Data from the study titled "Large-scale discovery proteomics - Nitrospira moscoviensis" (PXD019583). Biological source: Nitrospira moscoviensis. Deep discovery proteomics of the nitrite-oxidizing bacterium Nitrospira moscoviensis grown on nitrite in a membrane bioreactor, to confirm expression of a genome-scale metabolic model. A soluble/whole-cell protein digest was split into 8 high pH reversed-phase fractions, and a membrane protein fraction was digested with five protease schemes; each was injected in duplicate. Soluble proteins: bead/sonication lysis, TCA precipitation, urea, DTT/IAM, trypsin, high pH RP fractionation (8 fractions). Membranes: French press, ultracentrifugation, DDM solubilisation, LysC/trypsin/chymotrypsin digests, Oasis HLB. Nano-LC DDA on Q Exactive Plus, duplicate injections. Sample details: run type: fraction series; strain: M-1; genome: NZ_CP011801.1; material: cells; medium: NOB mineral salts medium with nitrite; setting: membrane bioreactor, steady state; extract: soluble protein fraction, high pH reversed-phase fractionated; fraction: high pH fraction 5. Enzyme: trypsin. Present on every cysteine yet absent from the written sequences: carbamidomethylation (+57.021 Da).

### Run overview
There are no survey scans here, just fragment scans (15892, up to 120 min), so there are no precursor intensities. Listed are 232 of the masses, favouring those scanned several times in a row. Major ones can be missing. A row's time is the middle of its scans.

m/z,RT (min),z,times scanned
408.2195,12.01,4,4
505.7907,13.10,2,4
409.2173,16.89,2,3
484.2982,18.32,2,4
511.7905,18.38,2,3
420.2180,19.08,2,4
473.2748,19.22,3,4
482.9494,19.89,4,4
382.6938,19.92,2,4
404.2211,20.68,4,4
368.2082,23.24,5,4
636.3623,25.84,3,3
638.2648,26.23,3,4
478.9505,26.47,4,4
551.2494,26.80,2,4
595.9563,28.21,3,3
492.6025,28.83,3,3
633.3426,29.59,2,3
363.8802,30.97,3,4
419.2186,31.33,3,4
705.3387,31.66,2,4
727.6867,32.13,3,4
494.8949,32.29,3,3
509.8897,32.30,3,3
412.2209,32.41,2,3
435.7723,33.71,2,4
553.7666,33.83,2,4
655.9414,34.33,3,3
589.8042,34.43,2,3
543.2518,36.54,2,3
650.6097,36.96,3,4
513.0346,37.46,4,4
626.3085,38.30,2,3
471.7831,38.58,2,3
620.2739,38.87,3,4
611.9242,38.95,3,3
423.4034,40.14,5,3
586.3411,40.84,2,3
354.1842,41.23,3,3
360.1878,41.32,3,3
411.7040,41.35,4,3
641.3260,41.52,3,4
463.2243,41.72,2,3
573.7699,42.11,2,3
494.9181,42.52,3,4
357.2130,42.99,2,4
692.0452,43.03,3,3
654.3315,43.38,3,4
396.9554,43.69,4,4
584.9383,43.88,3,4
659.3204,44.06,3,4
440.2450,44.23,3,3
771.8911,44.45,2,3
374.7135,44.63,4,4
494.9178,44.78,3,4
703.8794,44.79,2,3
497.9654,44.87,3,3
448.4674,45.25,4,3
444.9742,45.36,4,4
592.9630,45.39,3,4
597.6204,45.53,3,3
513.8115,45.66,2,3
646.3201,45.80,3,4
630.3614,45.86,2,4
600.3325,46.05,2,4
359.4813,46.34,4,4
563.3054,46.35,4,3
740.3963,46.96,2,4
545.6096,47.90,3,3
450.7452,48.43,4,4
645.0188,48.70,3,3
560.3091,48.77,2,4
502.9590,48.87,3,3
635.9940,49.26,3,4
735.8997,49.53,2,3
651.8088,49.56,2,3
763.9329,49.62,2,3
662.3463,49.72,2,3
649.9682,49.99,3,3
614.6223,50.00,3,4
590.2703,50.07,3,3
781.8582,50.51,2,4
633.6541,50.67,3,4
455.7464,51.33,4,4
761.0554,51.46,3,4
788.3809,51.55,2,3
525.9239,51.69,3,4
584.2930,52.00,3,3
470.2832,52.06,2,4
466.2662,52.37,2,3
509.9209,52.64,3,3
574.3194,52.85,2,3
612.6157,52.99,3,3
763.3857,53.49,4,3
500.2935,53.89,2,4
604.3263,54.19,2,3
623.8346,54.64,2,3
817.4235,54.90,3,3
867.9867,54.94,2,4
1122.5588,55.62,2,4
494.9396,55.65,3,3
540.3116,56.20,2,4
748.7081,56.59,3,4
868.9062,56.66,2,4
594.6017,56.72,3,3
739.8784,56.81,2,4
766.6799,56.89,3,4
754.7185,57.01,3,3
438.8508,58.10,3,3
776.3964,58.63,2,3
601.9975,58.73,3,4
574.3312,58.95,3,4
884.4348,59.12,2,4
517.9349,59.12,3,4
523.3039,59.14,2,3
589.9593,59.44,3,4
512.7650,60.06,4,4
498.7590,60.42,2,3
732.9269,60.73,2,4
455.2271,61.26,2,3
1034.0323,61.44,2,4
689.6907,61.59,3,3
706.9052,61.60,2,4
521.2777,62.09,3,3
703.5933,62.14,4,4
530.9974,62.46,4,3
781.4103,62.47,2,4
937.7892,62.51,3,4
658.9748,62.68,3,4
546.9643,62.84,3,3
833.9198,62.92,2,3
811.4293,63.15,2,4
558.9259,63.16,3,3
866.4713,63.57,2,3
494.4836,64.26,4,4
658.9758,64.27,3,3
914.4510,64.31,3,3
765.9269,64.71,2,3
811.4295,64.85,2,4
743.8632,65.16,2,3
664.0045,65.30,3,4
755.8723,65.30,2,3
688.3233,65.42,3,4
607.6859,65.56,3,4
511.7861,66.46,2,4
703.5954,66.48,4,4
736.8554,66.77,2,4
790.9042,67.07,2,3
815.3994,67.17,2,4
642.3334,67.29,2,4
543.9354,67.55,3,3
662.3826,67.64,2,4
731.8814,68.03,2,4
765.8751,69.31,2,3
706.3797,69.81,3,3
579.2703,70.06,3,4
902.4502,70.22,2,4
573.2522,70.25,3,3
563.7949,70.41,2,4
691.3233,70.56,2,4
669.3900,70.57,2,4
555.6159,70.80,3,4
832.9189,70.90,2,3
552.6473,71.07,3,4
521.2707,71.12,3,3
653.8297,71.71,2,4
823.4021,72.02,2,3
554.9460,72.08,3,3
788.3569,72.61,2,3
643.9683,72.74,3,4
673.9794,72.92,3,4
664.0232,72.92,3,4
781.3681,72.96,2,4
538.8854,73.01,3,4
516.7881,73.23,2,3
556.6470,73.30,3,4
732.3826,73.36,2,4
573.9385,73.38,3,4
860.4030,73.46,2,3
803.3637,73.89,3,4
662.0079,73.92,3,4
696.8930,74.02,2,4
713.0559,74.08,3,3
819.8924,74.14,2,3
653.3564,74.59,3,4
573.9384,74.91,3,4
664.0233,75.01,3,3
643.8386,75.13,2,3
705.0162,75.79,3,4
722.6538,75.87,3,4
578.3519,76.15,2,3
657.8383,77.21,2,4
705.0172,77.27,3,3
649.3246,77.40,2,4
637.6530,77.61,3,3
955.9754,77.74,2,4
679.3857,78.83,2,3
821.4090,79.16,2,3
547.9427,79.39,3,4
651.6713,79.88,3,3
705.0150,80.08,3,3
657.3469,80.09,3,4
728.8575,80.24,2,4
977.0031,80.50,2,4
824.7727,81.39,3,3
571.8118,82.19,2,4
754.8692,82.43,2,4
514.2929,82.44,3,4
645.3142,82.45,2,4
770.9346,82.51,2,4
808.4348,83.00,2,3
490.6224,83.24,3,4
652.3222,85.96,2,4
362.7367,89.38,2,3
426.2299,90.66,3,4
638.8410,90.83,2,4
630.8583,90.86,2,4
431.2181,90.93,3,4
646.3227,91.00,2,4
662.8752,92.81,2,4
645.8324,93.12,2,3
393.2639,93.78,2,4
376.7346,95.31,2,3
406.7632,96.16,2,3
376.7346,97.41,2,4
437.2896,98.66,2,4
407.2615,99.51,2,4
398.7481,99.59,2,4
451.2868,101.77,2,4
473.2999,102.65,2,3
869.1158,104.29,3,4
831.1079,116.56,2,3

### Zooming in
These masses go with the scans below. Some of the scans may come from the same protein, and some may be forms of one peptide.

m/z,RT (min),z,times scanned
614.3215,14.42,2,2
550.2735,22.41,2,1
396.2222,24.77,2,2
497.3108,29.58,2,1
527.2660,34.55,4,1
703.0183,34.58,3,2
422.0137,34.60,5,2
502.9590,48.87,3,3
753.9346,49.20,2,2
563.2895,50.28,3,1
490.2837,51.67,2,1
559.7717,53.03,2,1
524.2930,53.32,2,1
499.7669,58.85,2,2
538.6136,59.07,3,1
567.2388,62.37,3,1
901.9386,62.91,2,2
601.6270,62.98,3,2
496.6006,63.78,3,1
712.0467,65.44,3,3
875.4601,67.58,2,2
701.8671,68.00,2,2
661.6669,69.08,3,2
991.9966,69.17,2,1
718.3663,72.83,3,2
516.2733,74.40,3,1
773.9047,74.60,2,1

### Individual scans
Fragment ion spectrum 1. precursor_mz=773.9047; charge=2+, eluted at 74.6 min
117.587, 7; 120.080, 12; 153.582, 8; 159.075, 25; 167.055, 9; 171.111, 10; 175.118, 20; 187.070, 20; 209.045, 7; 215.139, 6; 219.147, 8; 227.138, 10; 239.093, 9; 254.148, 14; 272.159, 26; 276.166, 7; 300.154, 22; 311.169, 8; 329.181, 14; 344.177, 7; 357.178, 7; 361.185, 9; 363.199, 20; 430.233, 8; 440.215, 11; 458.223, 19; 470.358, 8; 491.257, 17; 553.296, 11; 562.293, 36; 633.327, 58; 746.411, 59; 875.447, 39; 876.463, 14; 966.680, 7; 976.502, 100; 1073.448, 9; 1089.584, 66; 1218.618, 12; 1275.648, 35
Fragment ions:
175.118: y1
276.166: y2
363.199: y3
491.257: y4
562.293: y5
633.327: y6
746.411: y7
875.447: y8
976.502: y9
1089.584: y10
1218.618: y11
1275.648: y12
159.075: b2
272.159: b3
329.181: b4
458.223: b5
254.148: b3-H2O
311.169: b4-H2O
440.215: b5-H2O
553.296: b6-H2O
171.111: internal GL
187.070: internal GE
215.139: internal LT
300.154: internal LGE
357.178: internal GLGE
Peptide call: TGLGELTELAAQSTR - 0.99
Source protein: Uncharacterized protein (NITMOv2_3602, A0A0K2GGN5)

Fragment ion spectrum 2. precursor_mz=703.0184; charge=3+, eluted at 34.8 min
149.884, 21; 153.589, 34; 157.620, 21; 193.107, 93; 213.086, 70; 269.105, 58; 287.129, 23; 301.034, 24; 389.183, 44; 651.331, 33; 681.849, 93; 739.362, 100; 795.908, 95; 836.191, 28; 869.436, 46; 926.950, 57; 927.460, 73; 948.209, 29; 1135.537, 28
Fragment ions:
681.849: y13 2+
739.362: y14 2+
795.908: y15 2+
869.436: y16 2+
926.950: y17 2+
213.086: internal PD
927.460: y17 2+ M+1
Peptide call: VGPDFIDSGHHTAVTGRPSR selected as M+1 - 0.90
Source protein: Cobyrinate a,c-diamide synthase (cbiA, A0A0K2GBA6)

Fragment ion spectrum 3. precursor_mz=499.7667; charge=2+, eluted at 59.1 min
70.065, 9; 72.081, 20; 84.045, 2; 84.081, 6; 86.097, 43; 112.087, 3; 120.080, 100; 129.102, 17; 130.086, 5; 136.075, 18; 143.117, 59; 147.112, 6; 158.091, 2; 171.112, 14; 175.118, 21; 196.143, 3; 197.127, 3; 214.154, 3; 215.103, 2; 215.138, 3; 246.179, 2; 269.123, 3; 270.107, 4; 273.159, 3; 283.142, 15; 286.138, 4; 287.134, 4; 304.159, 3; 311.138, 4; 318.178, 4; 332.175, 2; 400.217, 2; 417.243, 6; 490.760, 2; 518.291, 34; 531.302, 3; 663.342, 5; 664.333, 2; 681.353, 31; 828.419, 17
Fragment ions:
175.118: y1
304.159: y2
417.243: y3
518.291: y4
681.353: y5
828.419: y6
171.112: b2
318.178: b3
158.091: y1-NH3
287.134: y2-NH3
400.217: y3-NH3
663.342: y5-H2O
332.175: y5-H2O 2+
143.117: a2
490.760: precursor-H2O 2+
197.127: internal TL-H2O
215.138: internal TL
283.142: internal FY-CO
311.138: internal FY
84.045: Imm-E-H2O
86.097: Imm-L/I
112.087: Imm-R-NH3
120.080: Imm-F
136.075: Imm-Y
Peptide call: GLFYTLER - 0.99
Source protein: Pup deamidase/depupylase (dop, A0A0K2GGI6)

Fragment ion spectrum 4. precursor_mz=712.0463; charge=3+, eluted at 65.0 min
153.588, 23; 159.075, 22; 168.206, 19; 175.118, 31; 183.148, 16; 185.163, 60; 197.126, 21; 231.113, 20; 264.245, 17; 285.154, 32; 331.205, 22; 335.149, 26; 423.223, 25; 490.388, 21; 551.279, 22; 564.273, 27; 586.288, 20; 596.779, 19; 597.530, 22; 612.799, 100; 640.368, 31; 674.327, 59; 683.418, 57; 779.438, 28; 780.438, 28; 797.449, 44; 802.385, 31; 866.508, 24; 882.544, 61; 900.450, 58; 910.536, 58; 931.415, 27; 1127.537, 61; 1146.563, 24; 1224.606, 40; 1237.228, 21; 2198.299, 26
Fragment ions:
175.118: y1
335.149: y2
674.327: y5
802.385: y6
931.415: y7
1127.537: y9
564.273: y9 2+
1224.606: y10
612.799: y10 2+
797.449: b7
910.536: b8
779.438: b14 2+
780.438: b7-NH3
882.544: a8
197.126: internal PV
423.223: internal PPVE
551.279: internal PPVEQ
Peptide call: IDRTPLTIPPVEQPLECR - 0.99
Source protein: Uncharacterized protein (NITMOv2_2406, A0A0K2GCY4)

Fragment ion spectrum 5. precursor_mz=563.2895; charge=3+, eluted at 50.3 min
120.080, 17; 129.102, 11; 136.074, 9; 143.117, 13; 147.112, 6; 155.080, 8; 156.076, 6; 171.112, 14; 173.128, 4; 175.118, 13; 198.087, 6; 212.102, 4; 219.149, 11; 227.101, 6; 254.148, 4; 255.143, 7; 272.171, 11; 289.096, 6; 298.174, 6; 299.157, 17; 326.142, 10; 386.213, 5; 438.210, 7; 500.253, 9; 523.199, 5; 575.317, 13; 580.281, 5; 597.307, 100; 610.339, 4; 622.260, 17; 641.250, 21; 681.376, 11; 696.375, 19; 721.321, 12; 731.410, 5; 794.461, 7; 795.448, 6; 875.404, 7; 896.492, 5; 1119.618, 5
Fragment ions:
175.118: y1
272.171: y2
386.213: y3
500.253: y4
597.307: y5
299.157: y5 2+
696.375: y6
795.448: y7
896.492: y8
171.112: b2
622.260: b6
721.321: b7
255.143: y2-NH3
580.281: y5-NH3
875.404: b9-H2O
143.117: a2
212.102: internal PN
289.096: internal AGC
326.142: internal PNN
136.074: Imm-Y
Peptide call: VAGCAYVATVVPNNPR - 0.99
Source protein: 2-oxoacid:ferredoxin oxidoreductase, beta subunit (forB, A0A0K2G8D4)

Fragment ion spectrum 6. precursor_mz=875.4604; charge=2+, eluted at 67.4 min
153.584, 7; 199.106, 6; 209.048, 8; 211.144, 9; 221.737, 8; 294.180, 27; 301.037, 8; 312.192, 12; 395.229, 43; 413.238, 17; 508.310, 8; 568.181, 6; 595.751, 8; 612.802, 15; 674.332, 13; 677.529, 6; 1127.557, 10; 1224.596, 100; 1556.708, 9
Against scan 4, the neutral mass is about 384.21 Da lighter. The peaks in common include scan 4's y5, y9, y10 and y10 2+. Shifted by that mass: scan 4's b7 to 413.238 (b4 here).
Fragment ions:
674.332: y5
1127.557: y9
1224.596: y10
612.802: y10 2+
199.106: b2
312.192: b3
413.238: b4
294.180: b3-H2O
395.229: b4-H2O
508.310: b5-H2O
211.144: internal PL
Peptide call: TPLTIPPVEQPLECR - 0.90
Source protein: Uncharacterized protein (NITMOv2_2406, A0A0K2GCY4)

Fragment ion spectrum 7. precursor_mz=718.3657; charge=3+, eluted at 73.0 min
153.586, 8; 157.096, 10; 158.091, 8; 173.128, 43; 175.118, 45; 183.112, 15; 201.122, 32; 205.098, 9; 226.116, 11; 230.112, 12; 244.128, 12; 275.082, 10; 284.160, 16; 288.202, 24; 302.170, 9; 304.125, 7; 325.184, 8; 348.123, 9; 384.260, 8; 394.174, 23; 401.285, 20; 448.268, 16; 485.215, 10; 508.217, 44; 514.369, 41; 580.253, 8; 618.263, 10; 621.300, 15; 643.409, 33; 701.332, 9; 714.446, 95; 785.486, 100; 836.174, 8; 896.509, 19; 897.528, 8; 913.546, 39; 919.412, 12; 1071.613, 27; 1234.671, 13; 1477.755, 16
Fragment ions:
175.118: y1
288.202: y2
401.285: y3
514.369: y4
643.409: y5
714.446: y6
785.486: y7
913.546: y8
1071.613: y10
1234.671: y11
1477.755: y14
201.122: b2
302.170: b3
919.412: b9
158.091: y1-NH3
384.260: y3-NH3
896.509: y8-NH3
448.268: y8-H2O 2+
183.112: b2-H2O
284.160: b3-H2O
173.128: a2
230.112: internal TQ
244.128: internal DK
348.123: internal TMD
Peptide call: VTTMDKGGEYGTQAAELLLR - 0.99
Source protein: Putative Type IV pilus biogenesis/stability protein PilW (NITMOv2_3688, A0A0K2GGJ3)

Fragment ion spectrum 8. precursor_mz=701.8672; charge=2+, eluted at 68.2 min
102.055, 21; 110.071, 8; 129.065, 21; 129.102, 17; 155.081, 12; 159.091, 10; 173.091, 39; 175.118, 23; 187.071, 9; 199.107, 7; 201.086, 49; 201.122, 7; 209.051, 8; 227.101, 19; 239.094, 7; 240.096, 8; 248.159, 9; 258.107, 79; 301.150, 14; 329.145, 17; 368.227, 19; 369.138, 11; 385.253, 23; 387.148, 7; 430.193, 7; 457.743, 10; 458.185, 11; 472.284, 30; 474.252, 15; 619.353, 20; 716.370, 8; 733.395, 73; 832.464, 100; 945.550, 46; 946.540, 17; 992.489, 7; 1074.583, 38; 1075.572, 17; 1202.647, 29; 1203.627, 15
Fragment ions:
175.118: y1
385.253: y3
472.284: y4
619.353: y5
733.395: y6
832.464: y7
945.550: y8
1074.583: y9
1202.647: y11
201.086: b2
258.107: b3
329.145: b4
458.185: b5
368.227: y3-NH3
716.370: y6-NH3
240.096: b3-H2O
173.091: a2
301.150: a4
430.193: a5
129.065: internal GA
187.071: internal EG
387.148: internal EGAE
102.055: Imm-E
Peptide call: AEGAEIVNFSPLR - 0.99
Source protein: Cobyrinate a,c-diamide synthase (cbiA, A0A0K2GBA6)

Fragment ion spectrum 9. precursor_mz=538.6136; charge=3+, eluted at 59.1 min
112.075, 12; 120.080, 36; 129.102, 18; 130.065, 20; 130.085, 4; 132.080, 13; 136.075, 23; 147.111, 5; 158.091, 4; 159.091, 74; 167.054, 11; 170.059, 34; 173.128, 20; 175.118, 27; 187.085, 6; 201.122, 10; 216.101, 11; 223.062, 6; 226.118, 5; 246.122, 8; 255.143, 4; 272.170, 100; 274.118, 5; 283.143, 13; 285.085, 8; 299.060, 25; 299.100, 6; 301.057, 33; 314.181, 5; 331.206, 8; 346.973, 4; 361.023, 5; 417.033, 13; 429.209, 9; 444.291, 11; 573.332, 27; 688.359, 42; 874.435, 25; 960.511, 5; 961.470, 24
Fragment ions:
175.118: y1
272.170: y2
158.091: y1-NH3
255.143: y2-NH3
159.091: Imm-W
Peptide call: WESVLNKLEQDPR - 0.60
Source protein: Pup deamidase/depupylase (dop, A0A0K2GGI6), if the peptide is right

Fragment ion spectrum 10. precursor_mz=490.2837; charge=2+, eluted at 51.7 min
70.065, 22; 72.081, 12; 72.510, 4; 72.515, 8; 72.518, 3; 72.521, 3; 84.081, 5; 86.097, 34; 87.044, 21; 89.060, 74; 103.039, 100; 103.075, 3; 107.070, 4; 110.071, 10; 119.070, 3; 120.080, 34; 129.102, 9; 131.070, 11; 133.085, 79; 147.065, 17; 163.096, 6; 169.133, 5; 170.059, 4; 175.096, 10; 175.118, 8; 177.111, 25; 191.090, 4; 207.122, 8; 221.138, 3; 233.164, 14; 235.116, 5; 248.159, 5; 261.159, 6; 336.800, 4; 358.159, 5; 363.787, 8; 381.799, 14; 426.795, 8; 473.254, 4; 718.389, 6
Fragment ions: no ion series assigned
Peptide call: no reliable match

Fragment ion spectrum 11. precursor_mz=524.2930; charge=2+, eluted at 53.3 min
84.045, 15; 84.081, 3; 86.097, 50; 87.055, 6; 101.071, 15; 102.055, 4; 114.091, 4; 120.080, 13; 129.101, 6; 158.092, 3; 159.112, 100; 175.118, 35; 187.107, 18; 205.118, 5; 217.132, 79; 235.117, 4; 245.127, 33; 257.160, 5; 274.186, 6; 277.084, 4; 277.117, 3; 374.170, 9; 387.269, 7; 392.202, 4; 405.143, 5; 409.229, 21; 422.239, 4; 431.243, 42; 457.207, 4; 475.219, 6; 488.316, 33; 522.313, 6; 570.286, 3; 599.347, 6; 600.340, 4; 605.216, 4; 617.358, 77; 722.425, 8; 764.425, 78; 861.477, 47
Fragment ions:
175.118: y1
274.186: y2
387.269: y3
488.316: y4
617.358: y5
764.425: y6
861.477: y7
431.243: y7 2+
187.107: b2
158.092: y1-NH3
257.160: y2-NH3
599.347: y5-H2O
422.239: y7-H2O 2+
159.112: a2
217.132: internal PF-CO
245.127: internal PF
277.117: internal FE
374.170: internal PFE
475.219: internal PFET
84.045: Imm-E-H2O
86.097: Imm-L/I
102.055: Imm-E
120.080: Imm-F
Peptide call: SVPFETIVR - 0.99
Source protein: Pup deamidase/depupylase (dop, A0A0K2GGI6)
Probably co-isolated: M(ox)EQAEIQSLLPHR/3 at m/z 523.27, with b2 277.084, b3 405.143, y3 409.229, y4 522.313, b5 605.216, y6 722.425

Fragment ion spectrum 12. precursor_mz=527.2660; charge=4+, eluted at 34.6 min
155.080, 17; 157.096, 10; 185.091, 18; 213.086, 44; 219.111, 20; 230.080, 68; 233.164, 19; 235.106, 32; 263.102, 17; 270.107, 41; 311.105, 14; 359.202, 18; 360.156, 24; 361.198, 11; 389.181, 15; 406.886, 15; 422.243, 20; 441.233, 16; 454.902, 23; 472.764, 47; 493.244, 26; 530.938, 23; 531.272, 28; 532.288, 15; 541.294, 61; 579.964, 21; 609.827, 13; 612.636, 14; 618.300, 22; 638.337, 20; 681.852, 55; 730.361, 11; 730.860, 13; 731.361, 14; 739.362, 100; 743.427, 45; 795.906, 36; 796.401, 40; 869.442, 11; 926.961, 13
Fragment ions:
359.202: y3
422.243: y8 2+
472.764: y9 2+
541.294: y10 2+
361.198: y10 3+
609.827: y11 2+
406.886: y11 3+
638.337: y12 2+
681.852: y13 2+
454.902: y13 3+
739.362: y14 2+
493.244: y14 3+
795.906: y15 2+
530.938: y15 3+
869.442: y16 2+
579.964: y16 3+
926.961: y17 2+
618.300: y17 3+
157.096: b2
532.288: y10-H2O 2+
730.361: y14-H2O 2+
730.860: y14-NH3 2+
155.080: internal GP
185.091: internal PS
213.086: internal PD
235.106: internal DF-CO
263.102: internal DF
270.107: internal GPD
360.156: internal PDF
531.272: y15 3+ M+1
731.361: y14-NH3 2+ M+1
796.401: y15 2+ M+1
Peptide call: VGPDFIDSGHHTAVTGRPSR - 0.99
Source protein: Cobyrinate a,c-diamide synthase (cbiA, A0A0K2GBA6)

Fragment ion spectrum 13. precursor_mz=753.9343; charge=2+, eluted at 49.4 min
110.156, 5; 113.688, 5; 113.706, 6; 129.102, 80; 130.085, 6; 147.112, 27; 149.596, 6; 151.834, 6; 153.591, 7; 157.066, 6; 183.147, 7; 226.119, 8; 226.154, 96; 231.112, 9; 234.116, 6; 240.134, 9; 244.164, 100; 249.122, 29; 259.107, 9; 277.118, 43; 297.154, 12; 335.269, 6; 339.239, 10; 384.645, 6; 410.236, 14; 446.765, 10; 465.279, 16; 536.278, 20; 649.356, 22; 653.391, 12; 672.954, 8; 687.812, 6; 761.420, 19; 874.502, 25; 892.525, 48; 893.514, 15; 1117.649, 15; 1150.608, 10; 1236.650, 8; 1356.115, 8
Fragment ions:
147.112: y1
244.164: y2
653.391: y7
892.525: y10
446.765: y10 2+
1117.649: y12
277.118: b2
1150.608: b12
129.102: y1-H2O
130.085: y1-NH3
226.154: y2-H2O
339.239: y3-H2O
259.107: b2-H2O
249.122: a2
226.119: internal PAG
240.134: internal PAA
297.154: internal APAG
410.236: internal PAGAI
465.279: internal PKPAA
Peptide call: EFLPKPAAPAGAIPK - 0.90
Source protein: 2-oxoacid:ferredoxin oxidoreductase, beta subunit (forB, A0A0K2G8D4)

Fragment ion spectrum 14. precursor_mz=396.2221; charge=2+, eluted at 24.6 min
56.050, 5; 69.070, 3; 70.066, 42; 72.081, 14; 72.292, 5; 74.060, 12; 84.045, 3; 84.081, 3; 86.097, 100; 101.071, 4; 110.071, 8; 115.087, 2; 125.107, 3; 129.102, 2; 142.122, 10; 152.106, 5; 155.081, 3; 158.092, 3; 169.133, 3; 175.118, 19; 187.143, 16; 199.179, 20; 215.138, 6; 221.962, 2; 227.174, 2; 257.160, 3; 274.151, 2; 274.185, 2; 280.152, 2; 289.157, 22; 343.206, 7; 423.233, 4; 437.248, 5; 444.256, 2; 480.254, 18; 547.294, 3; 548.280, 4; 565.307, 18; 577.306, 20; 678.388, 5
Fragment ions:
175.118: y1
423.233: y3
480.254: y4
577.306: y5
289.157: y5 2+
215.138: b2
158.092: y1-NH3
280.152: y5-H2O 2+
187.143: a2
155.081: internal PG
70.066: Imm-P
74.060: Imm-T
86.097: Imm-L/I
Peptide call: LTPGTFR - 0.90
Source protein: Putative Nitrite oxidoreductase, membrane subunit (NITMOv2_3617, A0A0K2GGP7)

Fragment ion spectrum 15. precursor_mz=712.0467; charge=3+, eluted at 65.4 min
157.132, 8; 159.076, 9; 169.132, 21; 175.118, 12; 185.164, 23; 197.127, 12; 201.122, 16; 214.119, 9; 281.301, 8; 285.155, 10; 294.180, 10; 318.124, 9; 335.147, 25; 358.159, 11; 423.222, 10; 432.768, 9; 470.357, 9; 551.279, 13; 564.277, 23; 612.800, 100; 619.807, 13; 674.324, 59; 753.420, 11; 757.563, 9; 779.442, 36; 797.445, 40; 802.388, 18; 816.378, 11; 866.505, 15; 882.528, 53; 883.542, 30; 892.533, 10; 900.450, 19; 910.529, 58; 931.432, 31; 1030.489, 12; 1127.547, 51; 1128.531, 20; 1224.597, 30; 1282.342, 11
The same precursor as scan 4 and at about the same time. The peaks in common include scan 4's y2, y5, y6, y7, y9, y9 2+, y10 and y10 2+.
Fragment ions:
175.118: y1
335.147: y2
674.324: y5
802.388: y6
931.432: y7
1030.489: y8
1127.547: y9
564.277: y9 2+
1224.597: y10
612.800: y10 2+
797.445: b7
910.529: b8
779.442: b14 2+
318.124: y2-NH3
201.122: a2
169.132: internal PV-CO
197.127: internal PV
294.180: internal PPV
423.222: internal PPVE
551.279: internal PPVEQ
Peptide call: IDRTPLTIPPVEQPLECR - 0.99
Source protein: Uncharacterized protein (NITMOv2_2406, A0A0K2GCY4)

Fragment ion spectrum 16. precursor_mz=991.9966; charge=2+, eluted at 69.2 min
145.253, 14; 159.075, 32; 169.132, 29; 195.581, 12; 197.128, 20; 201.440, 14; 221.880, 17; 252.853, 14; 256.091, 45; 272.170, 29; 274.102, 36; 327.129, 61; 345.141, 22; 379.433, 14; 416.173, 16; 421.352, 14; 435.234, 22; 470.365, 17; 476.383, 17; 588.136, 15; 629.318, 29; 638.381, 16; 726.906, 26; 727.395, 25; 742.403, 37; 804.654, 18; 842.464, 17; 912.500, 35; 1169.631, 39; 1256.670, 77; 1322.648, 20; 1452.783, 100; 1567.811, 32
Fragment ions:
272.170: y2
435.234: y3
629.318: y5
742.403: y6
912.500: y8
1169.631: y11
1256.670: y12
1452.783: y14
726.906: y14 2+
1567.811: y15
274.102: b3
345.141: b4
416.173: b5
256.091: b3-H2O
327.129: b4-H2O
159.075: a2
169.132: internal PV-CO
197.128: internal PV
Peptide call: DASAADPVSGSIAVIGHYPR - 0.99
Source protein: Pup deamidase/depupylase (dop, A0A0K2GGI6)

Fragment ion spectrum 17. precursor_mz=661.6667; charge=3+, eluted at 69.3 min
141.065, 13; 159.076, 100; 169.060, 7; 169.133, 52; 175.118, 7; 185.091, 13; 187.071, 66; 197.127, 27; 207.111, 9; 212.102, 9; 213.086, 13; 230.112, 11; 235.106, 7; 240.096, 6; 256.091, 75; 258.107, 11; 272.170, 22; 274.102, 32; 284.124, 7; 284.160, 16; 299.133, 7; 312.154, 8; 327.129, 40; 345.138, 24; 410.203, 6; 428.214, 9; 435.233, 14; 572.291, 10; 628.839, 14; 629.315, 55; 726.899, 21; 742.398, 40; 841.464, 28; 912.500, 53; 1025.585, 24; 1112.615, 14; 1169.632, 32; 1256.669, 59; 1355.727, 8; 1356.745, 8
The same neutral mass as scan 16, at another charge and at about the same time. Recurring here: that scan's y2, y3, y5, y6, y8, y11, y12 and y14 2+.
Fragment ions:
175.118: y1
272.170: y2
435.233: y3
572.291: y4
629.315: y5
742.398: y6
841.464: y7
912.500: y8
1025.585: y9
1112.615: y10
1169.632: y11
1256.669: y12
628.839: y12 2+
1355.727: y13
726.899: y14 2+
187.071: b2
274.102: b3
345.138: b4
169.060: b2-H2O
256.091: b3-H2O
327.129: b4-H2O
159.076: a2
169.133: internal PV-CO
185.091: internal DP-CO
197.127: internal PV
212.102: internal ASA-H2O
213.086: internal DP
230.112: internal ASA
258.107: internal AAD
284.124: internal ADP
284.160: internal PVS
312.154: internal DPV
428.214: internal PVSGS
Peptide call: DASAADPVSGSIAVIGHYPR - 0.99
Source protein: Pup deamidase/depupylase (dop, A0A0K2GGI6)

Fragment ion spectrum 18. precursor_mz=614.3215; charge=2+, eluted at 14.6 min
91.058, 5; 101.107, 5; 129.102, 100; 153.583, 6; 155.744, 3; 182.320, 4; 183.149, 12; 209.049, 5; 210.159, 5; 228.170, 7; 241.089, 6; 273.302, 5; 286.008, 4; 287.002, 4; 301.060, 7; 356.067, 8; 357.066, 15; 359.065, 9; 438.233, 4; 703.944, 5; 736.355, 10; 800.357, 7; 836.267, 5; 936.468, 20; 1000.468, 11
Fragment ions:
438.233: y4
800.357: y7
1000.468: y9
228.170: b2
129.102: y1-H2O
210.159: b2-H2O
101.107: a1
Peptide call: KVTVSQM(ox)GSFK - 0.90
Source protein: 2-oxoacid:ferredoxin oxidoreductase, beta subunit (forB, A0A0K2G8D4)

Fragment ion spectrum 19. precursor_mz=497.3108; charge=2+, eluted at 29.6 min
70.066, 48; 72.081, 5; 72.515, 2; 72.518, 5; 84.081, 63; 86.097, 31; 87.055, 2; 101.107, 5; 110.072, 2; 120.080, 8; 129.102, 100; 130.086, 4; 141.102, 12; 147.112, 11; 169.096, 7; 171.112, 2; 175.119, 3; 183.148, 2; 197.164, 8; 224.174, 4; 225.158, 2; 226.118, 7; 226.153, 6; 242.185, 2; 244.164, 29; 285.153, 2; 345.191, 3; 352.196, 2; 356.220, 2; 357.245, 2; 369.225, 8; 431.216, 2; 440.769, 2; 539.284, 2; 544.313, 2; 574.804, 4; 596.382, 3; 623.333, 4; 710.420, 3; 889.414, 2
Fragment ions:
175.119: y1
369.225: y3
596.382: y5
710.420: y6
440.769: y8 2+
171.112: b2
352.196: y3-NH3
285.153: internal GLN
70.066: Imm-P
72.081: Imm-V
84.081: Imm-K-NH3
86.097: Imm-L/I
87.055: Imm-N
101.107: Imm-K
Peptide call: LGLNVKPPR - 0.99
Source protein: Putative Deoxyhypusine synthase (NITMOv2_4302, A0A0K2GII3)

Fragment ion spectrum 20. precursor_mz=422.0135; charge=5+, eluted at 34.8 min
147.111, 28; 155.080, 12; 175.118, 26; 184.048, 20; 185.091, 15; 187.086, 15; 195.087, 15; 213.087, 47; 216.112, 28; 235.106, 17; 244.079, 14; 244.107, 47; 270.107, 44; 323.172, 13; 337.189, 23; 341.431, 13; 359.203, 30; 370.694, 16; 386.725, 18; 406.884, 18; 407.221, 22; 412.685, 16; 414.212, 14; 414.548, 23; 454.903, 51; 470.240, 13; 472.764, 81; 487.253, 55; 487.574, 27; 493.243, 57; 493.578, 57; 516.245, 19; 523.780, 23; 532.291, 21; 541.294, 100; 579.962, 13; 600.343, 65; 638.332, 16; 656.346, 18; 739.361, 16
Same neutral mass as scan 12, at another charge and at about the same time. Shared peaks include scan 12's y9 2+, y10 2+, y11 3+, y12 2+, y13 3+, y14 2+, y14 3+ and y16 3+.
Fragment ions:
175.118: y1
359.203: y3
337.189: y6 2+
386.725: y7 2+
472.764: y9 2+
541.294: y10 2+
406.884: y11 3+
638.332: y12 2+
454.903: y13 3+
739.361: y14 2+
493.243: y14 3+
579.962: y16 3+
516.245: b5
656.346: y6-NH3
532.291: y10-H2O 2+
155.080: internal GP
185.091: internal PS
195.087: internal GH
213.087: internal PD
270.107: internal GPD
407.221: y11 3+ M+1
493.578: y14 3+ M+1
Peptide call: VGPDFIDSGHHTAVTGRPSR - 0.99
Source protein: Cobyrinate a,c-diamide synthase (cbiA, A0A0K2GBA6)

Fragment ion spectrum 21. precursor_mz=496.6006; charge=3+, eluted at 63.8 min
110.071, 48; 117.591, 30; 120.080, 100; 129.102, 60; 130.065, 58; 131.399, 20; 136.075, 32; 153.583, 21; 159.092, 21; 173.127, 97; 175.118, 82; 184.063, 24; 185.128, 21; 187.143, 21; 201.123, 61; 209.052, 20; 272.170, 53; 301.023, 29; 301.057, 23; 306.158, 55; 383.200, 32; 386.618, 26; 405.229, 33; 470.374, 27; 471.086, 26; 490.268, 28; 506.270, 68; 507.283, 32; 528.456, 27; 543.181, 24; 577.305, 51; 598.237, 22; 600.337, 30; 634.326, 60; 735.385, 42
Fragment ions:
175.118: y1
306.158: y2
153.583: y2 2+
405.229: y3
506.270: y4
577.305: y5
634.326: y6
735.385: y7
507.283: b5-H2O
Peptide call: QPVSILDTGATVMR - 0.99
Source protein: Uncharacterized protein (NITMOv2_4502, A0A0K2GIW1)

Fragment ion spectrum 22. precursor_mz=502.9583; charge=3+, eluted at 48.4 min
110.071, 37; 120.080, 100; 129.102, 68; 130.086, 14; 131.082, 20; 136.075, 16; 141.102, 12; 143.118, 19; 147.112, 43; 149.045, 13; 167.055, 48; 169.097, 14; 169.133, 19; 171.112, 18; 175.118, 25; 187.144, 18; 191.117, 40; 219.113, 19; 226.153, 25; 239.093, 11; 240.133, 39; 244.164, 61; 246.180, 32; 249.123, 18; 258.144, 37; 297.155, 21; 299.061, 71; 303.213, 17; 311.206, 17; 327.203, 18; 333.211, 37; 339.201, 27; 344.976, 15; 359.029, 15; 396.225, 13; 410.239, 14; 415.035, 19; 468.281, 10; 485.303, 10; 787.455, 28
Fragment ions:
147.112: y1
244.164: y2
485.303: y5
327.203: y7 2+
129.102: y1-H2O
130.086: y1-NH3
226.153: y2-H2O
468.281: y5-NH3
249.123: a2
240.133: internal PAA
297.155: internal APAG
339.201: internal GAIP
410.239: internal PAGAI
120.080: Imm-F
Peptide call: EFLPKPAAPAGAIPK - 0.90
Source protein: 2-oxoacid:ferredoxin oxidoreductase, beta subunit (forB, A0A0K2G8D4)

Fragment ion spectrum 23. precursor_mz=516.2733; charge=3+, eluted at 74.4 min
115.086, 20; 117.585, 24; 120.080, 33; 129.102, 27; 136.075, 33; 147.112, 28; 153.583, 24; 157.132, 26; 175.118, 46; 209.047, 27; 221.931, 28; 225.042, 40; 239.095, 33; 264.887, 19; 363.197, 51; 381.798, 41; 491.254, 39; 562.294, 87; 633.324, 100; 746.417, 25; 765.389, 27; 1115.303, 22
The same neutral mass as scan 1, in a different charge state and at about the same time. The peaks in common include scan 1's y1, y3, y4, y5, y6 and y7.
Fragment ions:
175.118: y1
363.197: y3
491.254: y4
562.294: y5
633.324: y6
746.417: y7
Peptide call: TGLGELTELAAQSTR - 0.90
Source protein: Uncharacterized protein (NITMOv2_3602, A0A0K2GGN5)

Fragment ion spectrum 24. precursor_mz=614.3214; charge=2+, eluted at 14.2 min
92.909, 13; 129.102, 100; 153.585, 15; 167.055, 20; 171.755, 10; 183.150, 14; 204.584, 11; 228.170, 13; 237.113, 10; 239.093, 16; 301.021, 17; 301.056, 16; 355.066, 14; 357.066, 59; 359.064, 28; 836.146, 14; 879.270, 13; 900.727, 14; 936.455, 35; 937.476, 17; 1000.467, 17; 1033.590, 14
Fragment ions:
1000.467: y9
228.170: b2
129.102: y1-H2O
Peptide call: KVTVSQM(ox)GSFK - 0.60
Source protein: 2-oxoacid:ferredoxin oxidoreductase, beta subunit (forB, A0A0K2G8D4), if the peptide is right

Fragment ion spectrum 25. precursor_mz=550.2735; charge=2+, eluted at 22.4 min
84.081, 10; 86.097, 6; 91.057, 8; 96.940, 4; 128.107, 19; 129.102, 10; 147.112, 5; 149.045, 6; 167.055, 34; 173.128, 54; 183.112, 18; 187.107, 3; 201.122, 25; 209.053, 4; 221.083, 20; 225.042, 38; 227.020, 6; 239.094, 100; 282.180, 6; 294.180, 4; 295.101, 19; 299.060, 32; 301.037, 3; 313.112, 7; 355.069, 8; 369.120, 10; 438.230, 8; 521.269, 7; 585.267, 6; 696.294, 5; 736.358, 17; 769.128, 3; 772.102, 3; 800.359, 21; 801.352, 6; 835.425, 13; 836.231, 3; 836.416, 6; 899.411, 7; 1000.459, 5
Fragment ions:
147.112: y1
294.180: y2
438.230: y4
585.267: y5
800.359: y7
201.122: b2
129.102: y1-H2O
521.269: y5-CH4SO
696.294: y6-NH3
736.358: y7-CH4SO
835.425: y8-CH4SO
183.112: b2-H2O
282.180: b3-H2O
173.128: a2
84.081: Imm-K-NH3
Peptide call: VTVSQM(ox)GSFK - 0.99
Source protein: 2-oxoacid:ferredoxin oxidoreductase, beta subunit (forB, A0A0K2G8D4)

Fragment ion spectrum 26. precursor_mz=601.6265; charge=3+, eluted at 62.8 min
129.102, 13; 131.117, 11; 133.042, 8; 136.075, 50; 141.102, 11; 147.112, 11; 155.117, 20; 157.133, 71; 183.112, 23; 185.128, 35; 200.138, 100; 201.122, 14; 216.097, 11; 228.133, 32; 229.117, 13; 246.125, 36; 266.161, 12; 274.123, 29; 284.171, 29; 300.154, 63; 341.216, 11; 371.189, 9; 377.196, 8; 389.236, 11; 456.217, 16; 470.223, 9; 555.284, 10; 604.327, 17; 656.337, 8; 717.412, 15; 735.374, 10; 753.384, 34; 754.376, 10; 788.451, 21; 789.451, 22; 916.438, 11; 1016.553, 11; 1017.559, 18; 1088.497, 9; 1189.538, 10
Fragment ions:
147.112: y1
284.171: y2
456.217: y4
555.284: y5
656.337: y6
753.384: y7
377.196: y7 2+
916.438: y8
1088.497: y10
1189.538: y11
228.133: b2
341.216: b3
129.102: y1-H2O
266.161: y2-H2O
735.374: y7-H2O
200.138: a2
183.112: internal TV-H2O
201.122: internal TV
246.125: internal LC-CO
274.123: internal LC
470.223: internal PTVGD
133.042: Imm-C(cam)
136.075: Imm-Y
Peptide call: NILCLTGDYPTVGDHK - 0.99
Source protein: Methylenetetrahydrofolate reductase (metF, A0A0K2G846)
Probably co-isolated: ALDLALSQIEK/2 at m/z 600.84, with b2 185.128, b3 300.154, y3 389.236, y5 604.327, y6 717.412, y7 788.451, y9 1016.553

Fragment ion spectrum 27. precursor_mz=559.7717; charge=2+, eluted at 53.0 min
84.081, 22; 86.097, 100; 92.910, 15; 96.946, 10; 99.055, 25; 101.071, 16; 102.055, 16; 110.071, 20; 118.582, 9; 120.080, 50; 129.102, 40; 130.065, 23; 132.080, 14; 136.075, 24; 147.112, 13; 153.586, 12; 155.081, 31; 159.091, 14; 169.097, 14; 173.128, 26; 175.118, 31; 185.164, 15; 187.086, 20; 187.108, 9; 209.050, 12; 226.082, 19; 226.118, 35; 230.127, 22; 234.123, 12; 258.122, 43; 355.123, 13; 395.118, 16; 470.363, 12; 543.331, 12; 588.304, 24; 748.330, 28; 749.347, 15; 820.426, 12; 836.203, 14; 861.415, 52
Fragment ions:
175.118: y1
588.304: y5
748.330: y6
861.415: y7
258.122: b2
230.127: a2
86.097: Imm-L/I
102.055: Imm-E
159.091: Imm-W
Peptide call: AWLCNELGR - 0.99
Source protein: Methyltransferase domain-containing protein (NITMOv2_0684, A0A0K2G861)

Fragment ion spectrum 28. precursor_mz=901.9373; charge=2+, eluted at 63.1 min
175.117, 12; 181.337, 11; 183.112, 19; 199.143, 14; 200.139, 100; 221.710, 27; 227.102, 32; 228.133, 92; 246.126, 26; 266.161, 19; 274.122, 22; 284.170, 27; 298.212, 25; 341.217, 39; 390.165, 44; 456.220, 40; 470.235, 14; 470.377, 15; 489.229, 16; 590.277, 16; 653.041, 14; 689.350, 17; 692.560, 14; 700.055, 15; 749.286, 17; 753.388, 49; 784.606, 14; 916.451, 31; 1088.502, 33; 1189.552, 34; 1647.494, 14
Same neutral mass as scan 26, at another charge and at about the same time. Recurring here: that scan's b2, b3, y2, y4, y7, y8, y10 and y11.
Fragment ions:
284.170: y2
456.220: y4
753.388: y7
916.451: y8
1088.502: y10
1189.552: y11
228.133: b2
341.217: b3
266.161: y2-H2O
200.139: a2
246.126: internal LC-CO
274.122: internal LC
Peptide call: NILCLTGDYPTVGDHK - 0.99
Source protein: Methylenetetrahydrofolate reductase (metF, A0A0K2G846)

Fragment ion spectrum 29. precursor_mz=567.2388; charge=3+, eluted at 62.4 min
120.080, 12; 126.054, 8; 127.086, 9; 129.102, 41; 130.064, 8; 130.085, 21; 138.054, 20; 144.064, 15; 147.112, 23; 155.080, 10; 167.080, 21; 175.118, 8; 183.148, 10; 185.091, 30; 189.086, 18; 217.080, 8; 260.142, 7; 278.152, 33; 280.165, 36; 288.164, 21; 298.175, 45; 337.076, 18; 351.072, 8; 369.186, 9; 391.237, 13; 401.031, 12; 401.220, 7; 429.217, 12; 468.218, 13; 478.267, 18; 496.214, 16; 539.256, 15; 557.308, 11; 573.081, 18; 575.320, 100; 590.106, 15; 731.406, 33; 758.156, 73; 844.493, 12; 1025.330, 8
Fragment ions: no ion series assigned
Peptide call: no reliable match

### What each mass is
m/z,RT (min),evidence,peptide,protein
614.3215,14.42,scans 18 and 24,KVTVSQM(ox)GSFK,forB
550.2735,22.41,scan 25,VTVSQM(ox)GSFK,forB
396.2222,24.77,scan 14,LTPGTFR,"Putative Nitrite oxidoreductase, membrane subunit (A0A0K2GGP7)"
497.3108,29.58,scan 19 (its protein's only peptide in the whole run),LGLNVKPPR,Putative Deoxyhypusine synthase (A0A0K2GII3) (rests on one peptide)
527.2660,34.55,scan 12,VGPDFIDSGHHTAVTGRPSR,cbiA
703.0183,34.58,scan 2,VGPDFIDSGHHTAVTGRPSR selected as M+1,cbiA
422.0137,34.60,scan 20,VGPDFIDSGHHTAVTGRPSR,cbiA
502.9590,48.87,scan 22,EFLPKPAAPAGAIPK,forB
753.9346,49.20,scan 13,EFLPKPAAPAGAIPK,forB
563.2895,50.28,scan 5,VAGCAYVATVVPNNPR,forB
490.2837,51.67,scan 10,unassigned,-
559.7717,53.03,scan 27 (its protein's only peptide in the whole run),AWLCNELGR,Methyltransferase domain-containing protein (A0A0K2G861) (rests on one peptide)
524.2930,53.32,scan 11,SVPFETIVR,dop
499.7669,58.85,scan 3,GLFYTLER,dop
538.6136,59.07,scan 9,WESVLNKLEQDPR (uncertain),"dop, if the peptide is right"
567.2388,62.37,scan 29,unassigned,-
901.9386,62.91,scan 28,NILCLTGDYPTVGDHK,metF
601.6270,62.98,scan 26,NILCLTGDYPTVGDHK,metF
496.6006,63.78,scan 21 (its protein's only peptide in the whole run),QPVSILDTGATVMR,Uncharacterized protein (A0A0K2GIW1) (rests on one peptide)
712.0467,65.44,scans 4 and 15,IDRTPLTIPPVEQPLECR,Uncharacterized protein (A0A0K2GCY4)
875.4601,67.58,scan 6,TPLTIPPVEQPLECR,Uncharacterized protein (A0A0K2GCY4)
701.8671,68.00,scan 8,AEGAEIVNFSPLR,cbiA
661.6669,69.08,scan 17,DASAADPVSGSIAVIGHYPR,dop
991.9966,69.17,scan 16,DASAADPVSGSIAVIGHYPR,dop
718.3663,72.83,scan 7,VTTMDKGGEYGTQAAELLLR,Putative Type IV pilus biogenesis/stability protein PilW (A0A0K2GGJ3)
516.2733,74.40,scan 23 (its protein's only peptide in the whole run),TGLGELTELAAQSTR,Uncharacterized protein (A0A0K2GGN5) (rests on one peptide)
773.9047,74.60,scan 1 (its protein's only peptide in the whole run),TGLGELTELAAQSTR,Uncharacterized protein (A0A0K2GGN5) (rests on one peptide)

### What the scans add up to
- Scans 2, 8, 12 and 20: 2 peptides of Cobyrinate a,c-diamide synthase (cbiA, A0A0K2GBA6). These scans cover residues 40-59 and 274-286 of its 468 residues.
- Scans 3, 11, 16 and 17: 3 peptides of Pup deamidase/depupylase (dop, A0A0K2GGI6). These scans cover residues 26-45, 166-174 and 401-408 of its 500 residues. Scan 9 may belong here too.
- Scans 4, 6 and 15: 2 peptides of Uncharacterized protein (NITMOv2_2406, A0A0K2GCY4). These scans cover residues 27-44 of its 64 residues.
- Scans 5, 13, 18, 22 and 25: 4 peptides of 2-oxoacid:ferredoxin oxidoreductase, beta subunit (forB, A0A0K2G8D4). These scans cover residues 32-42, 197-212 and 284-298 of its 299 residues. Scan 24 may belong here too.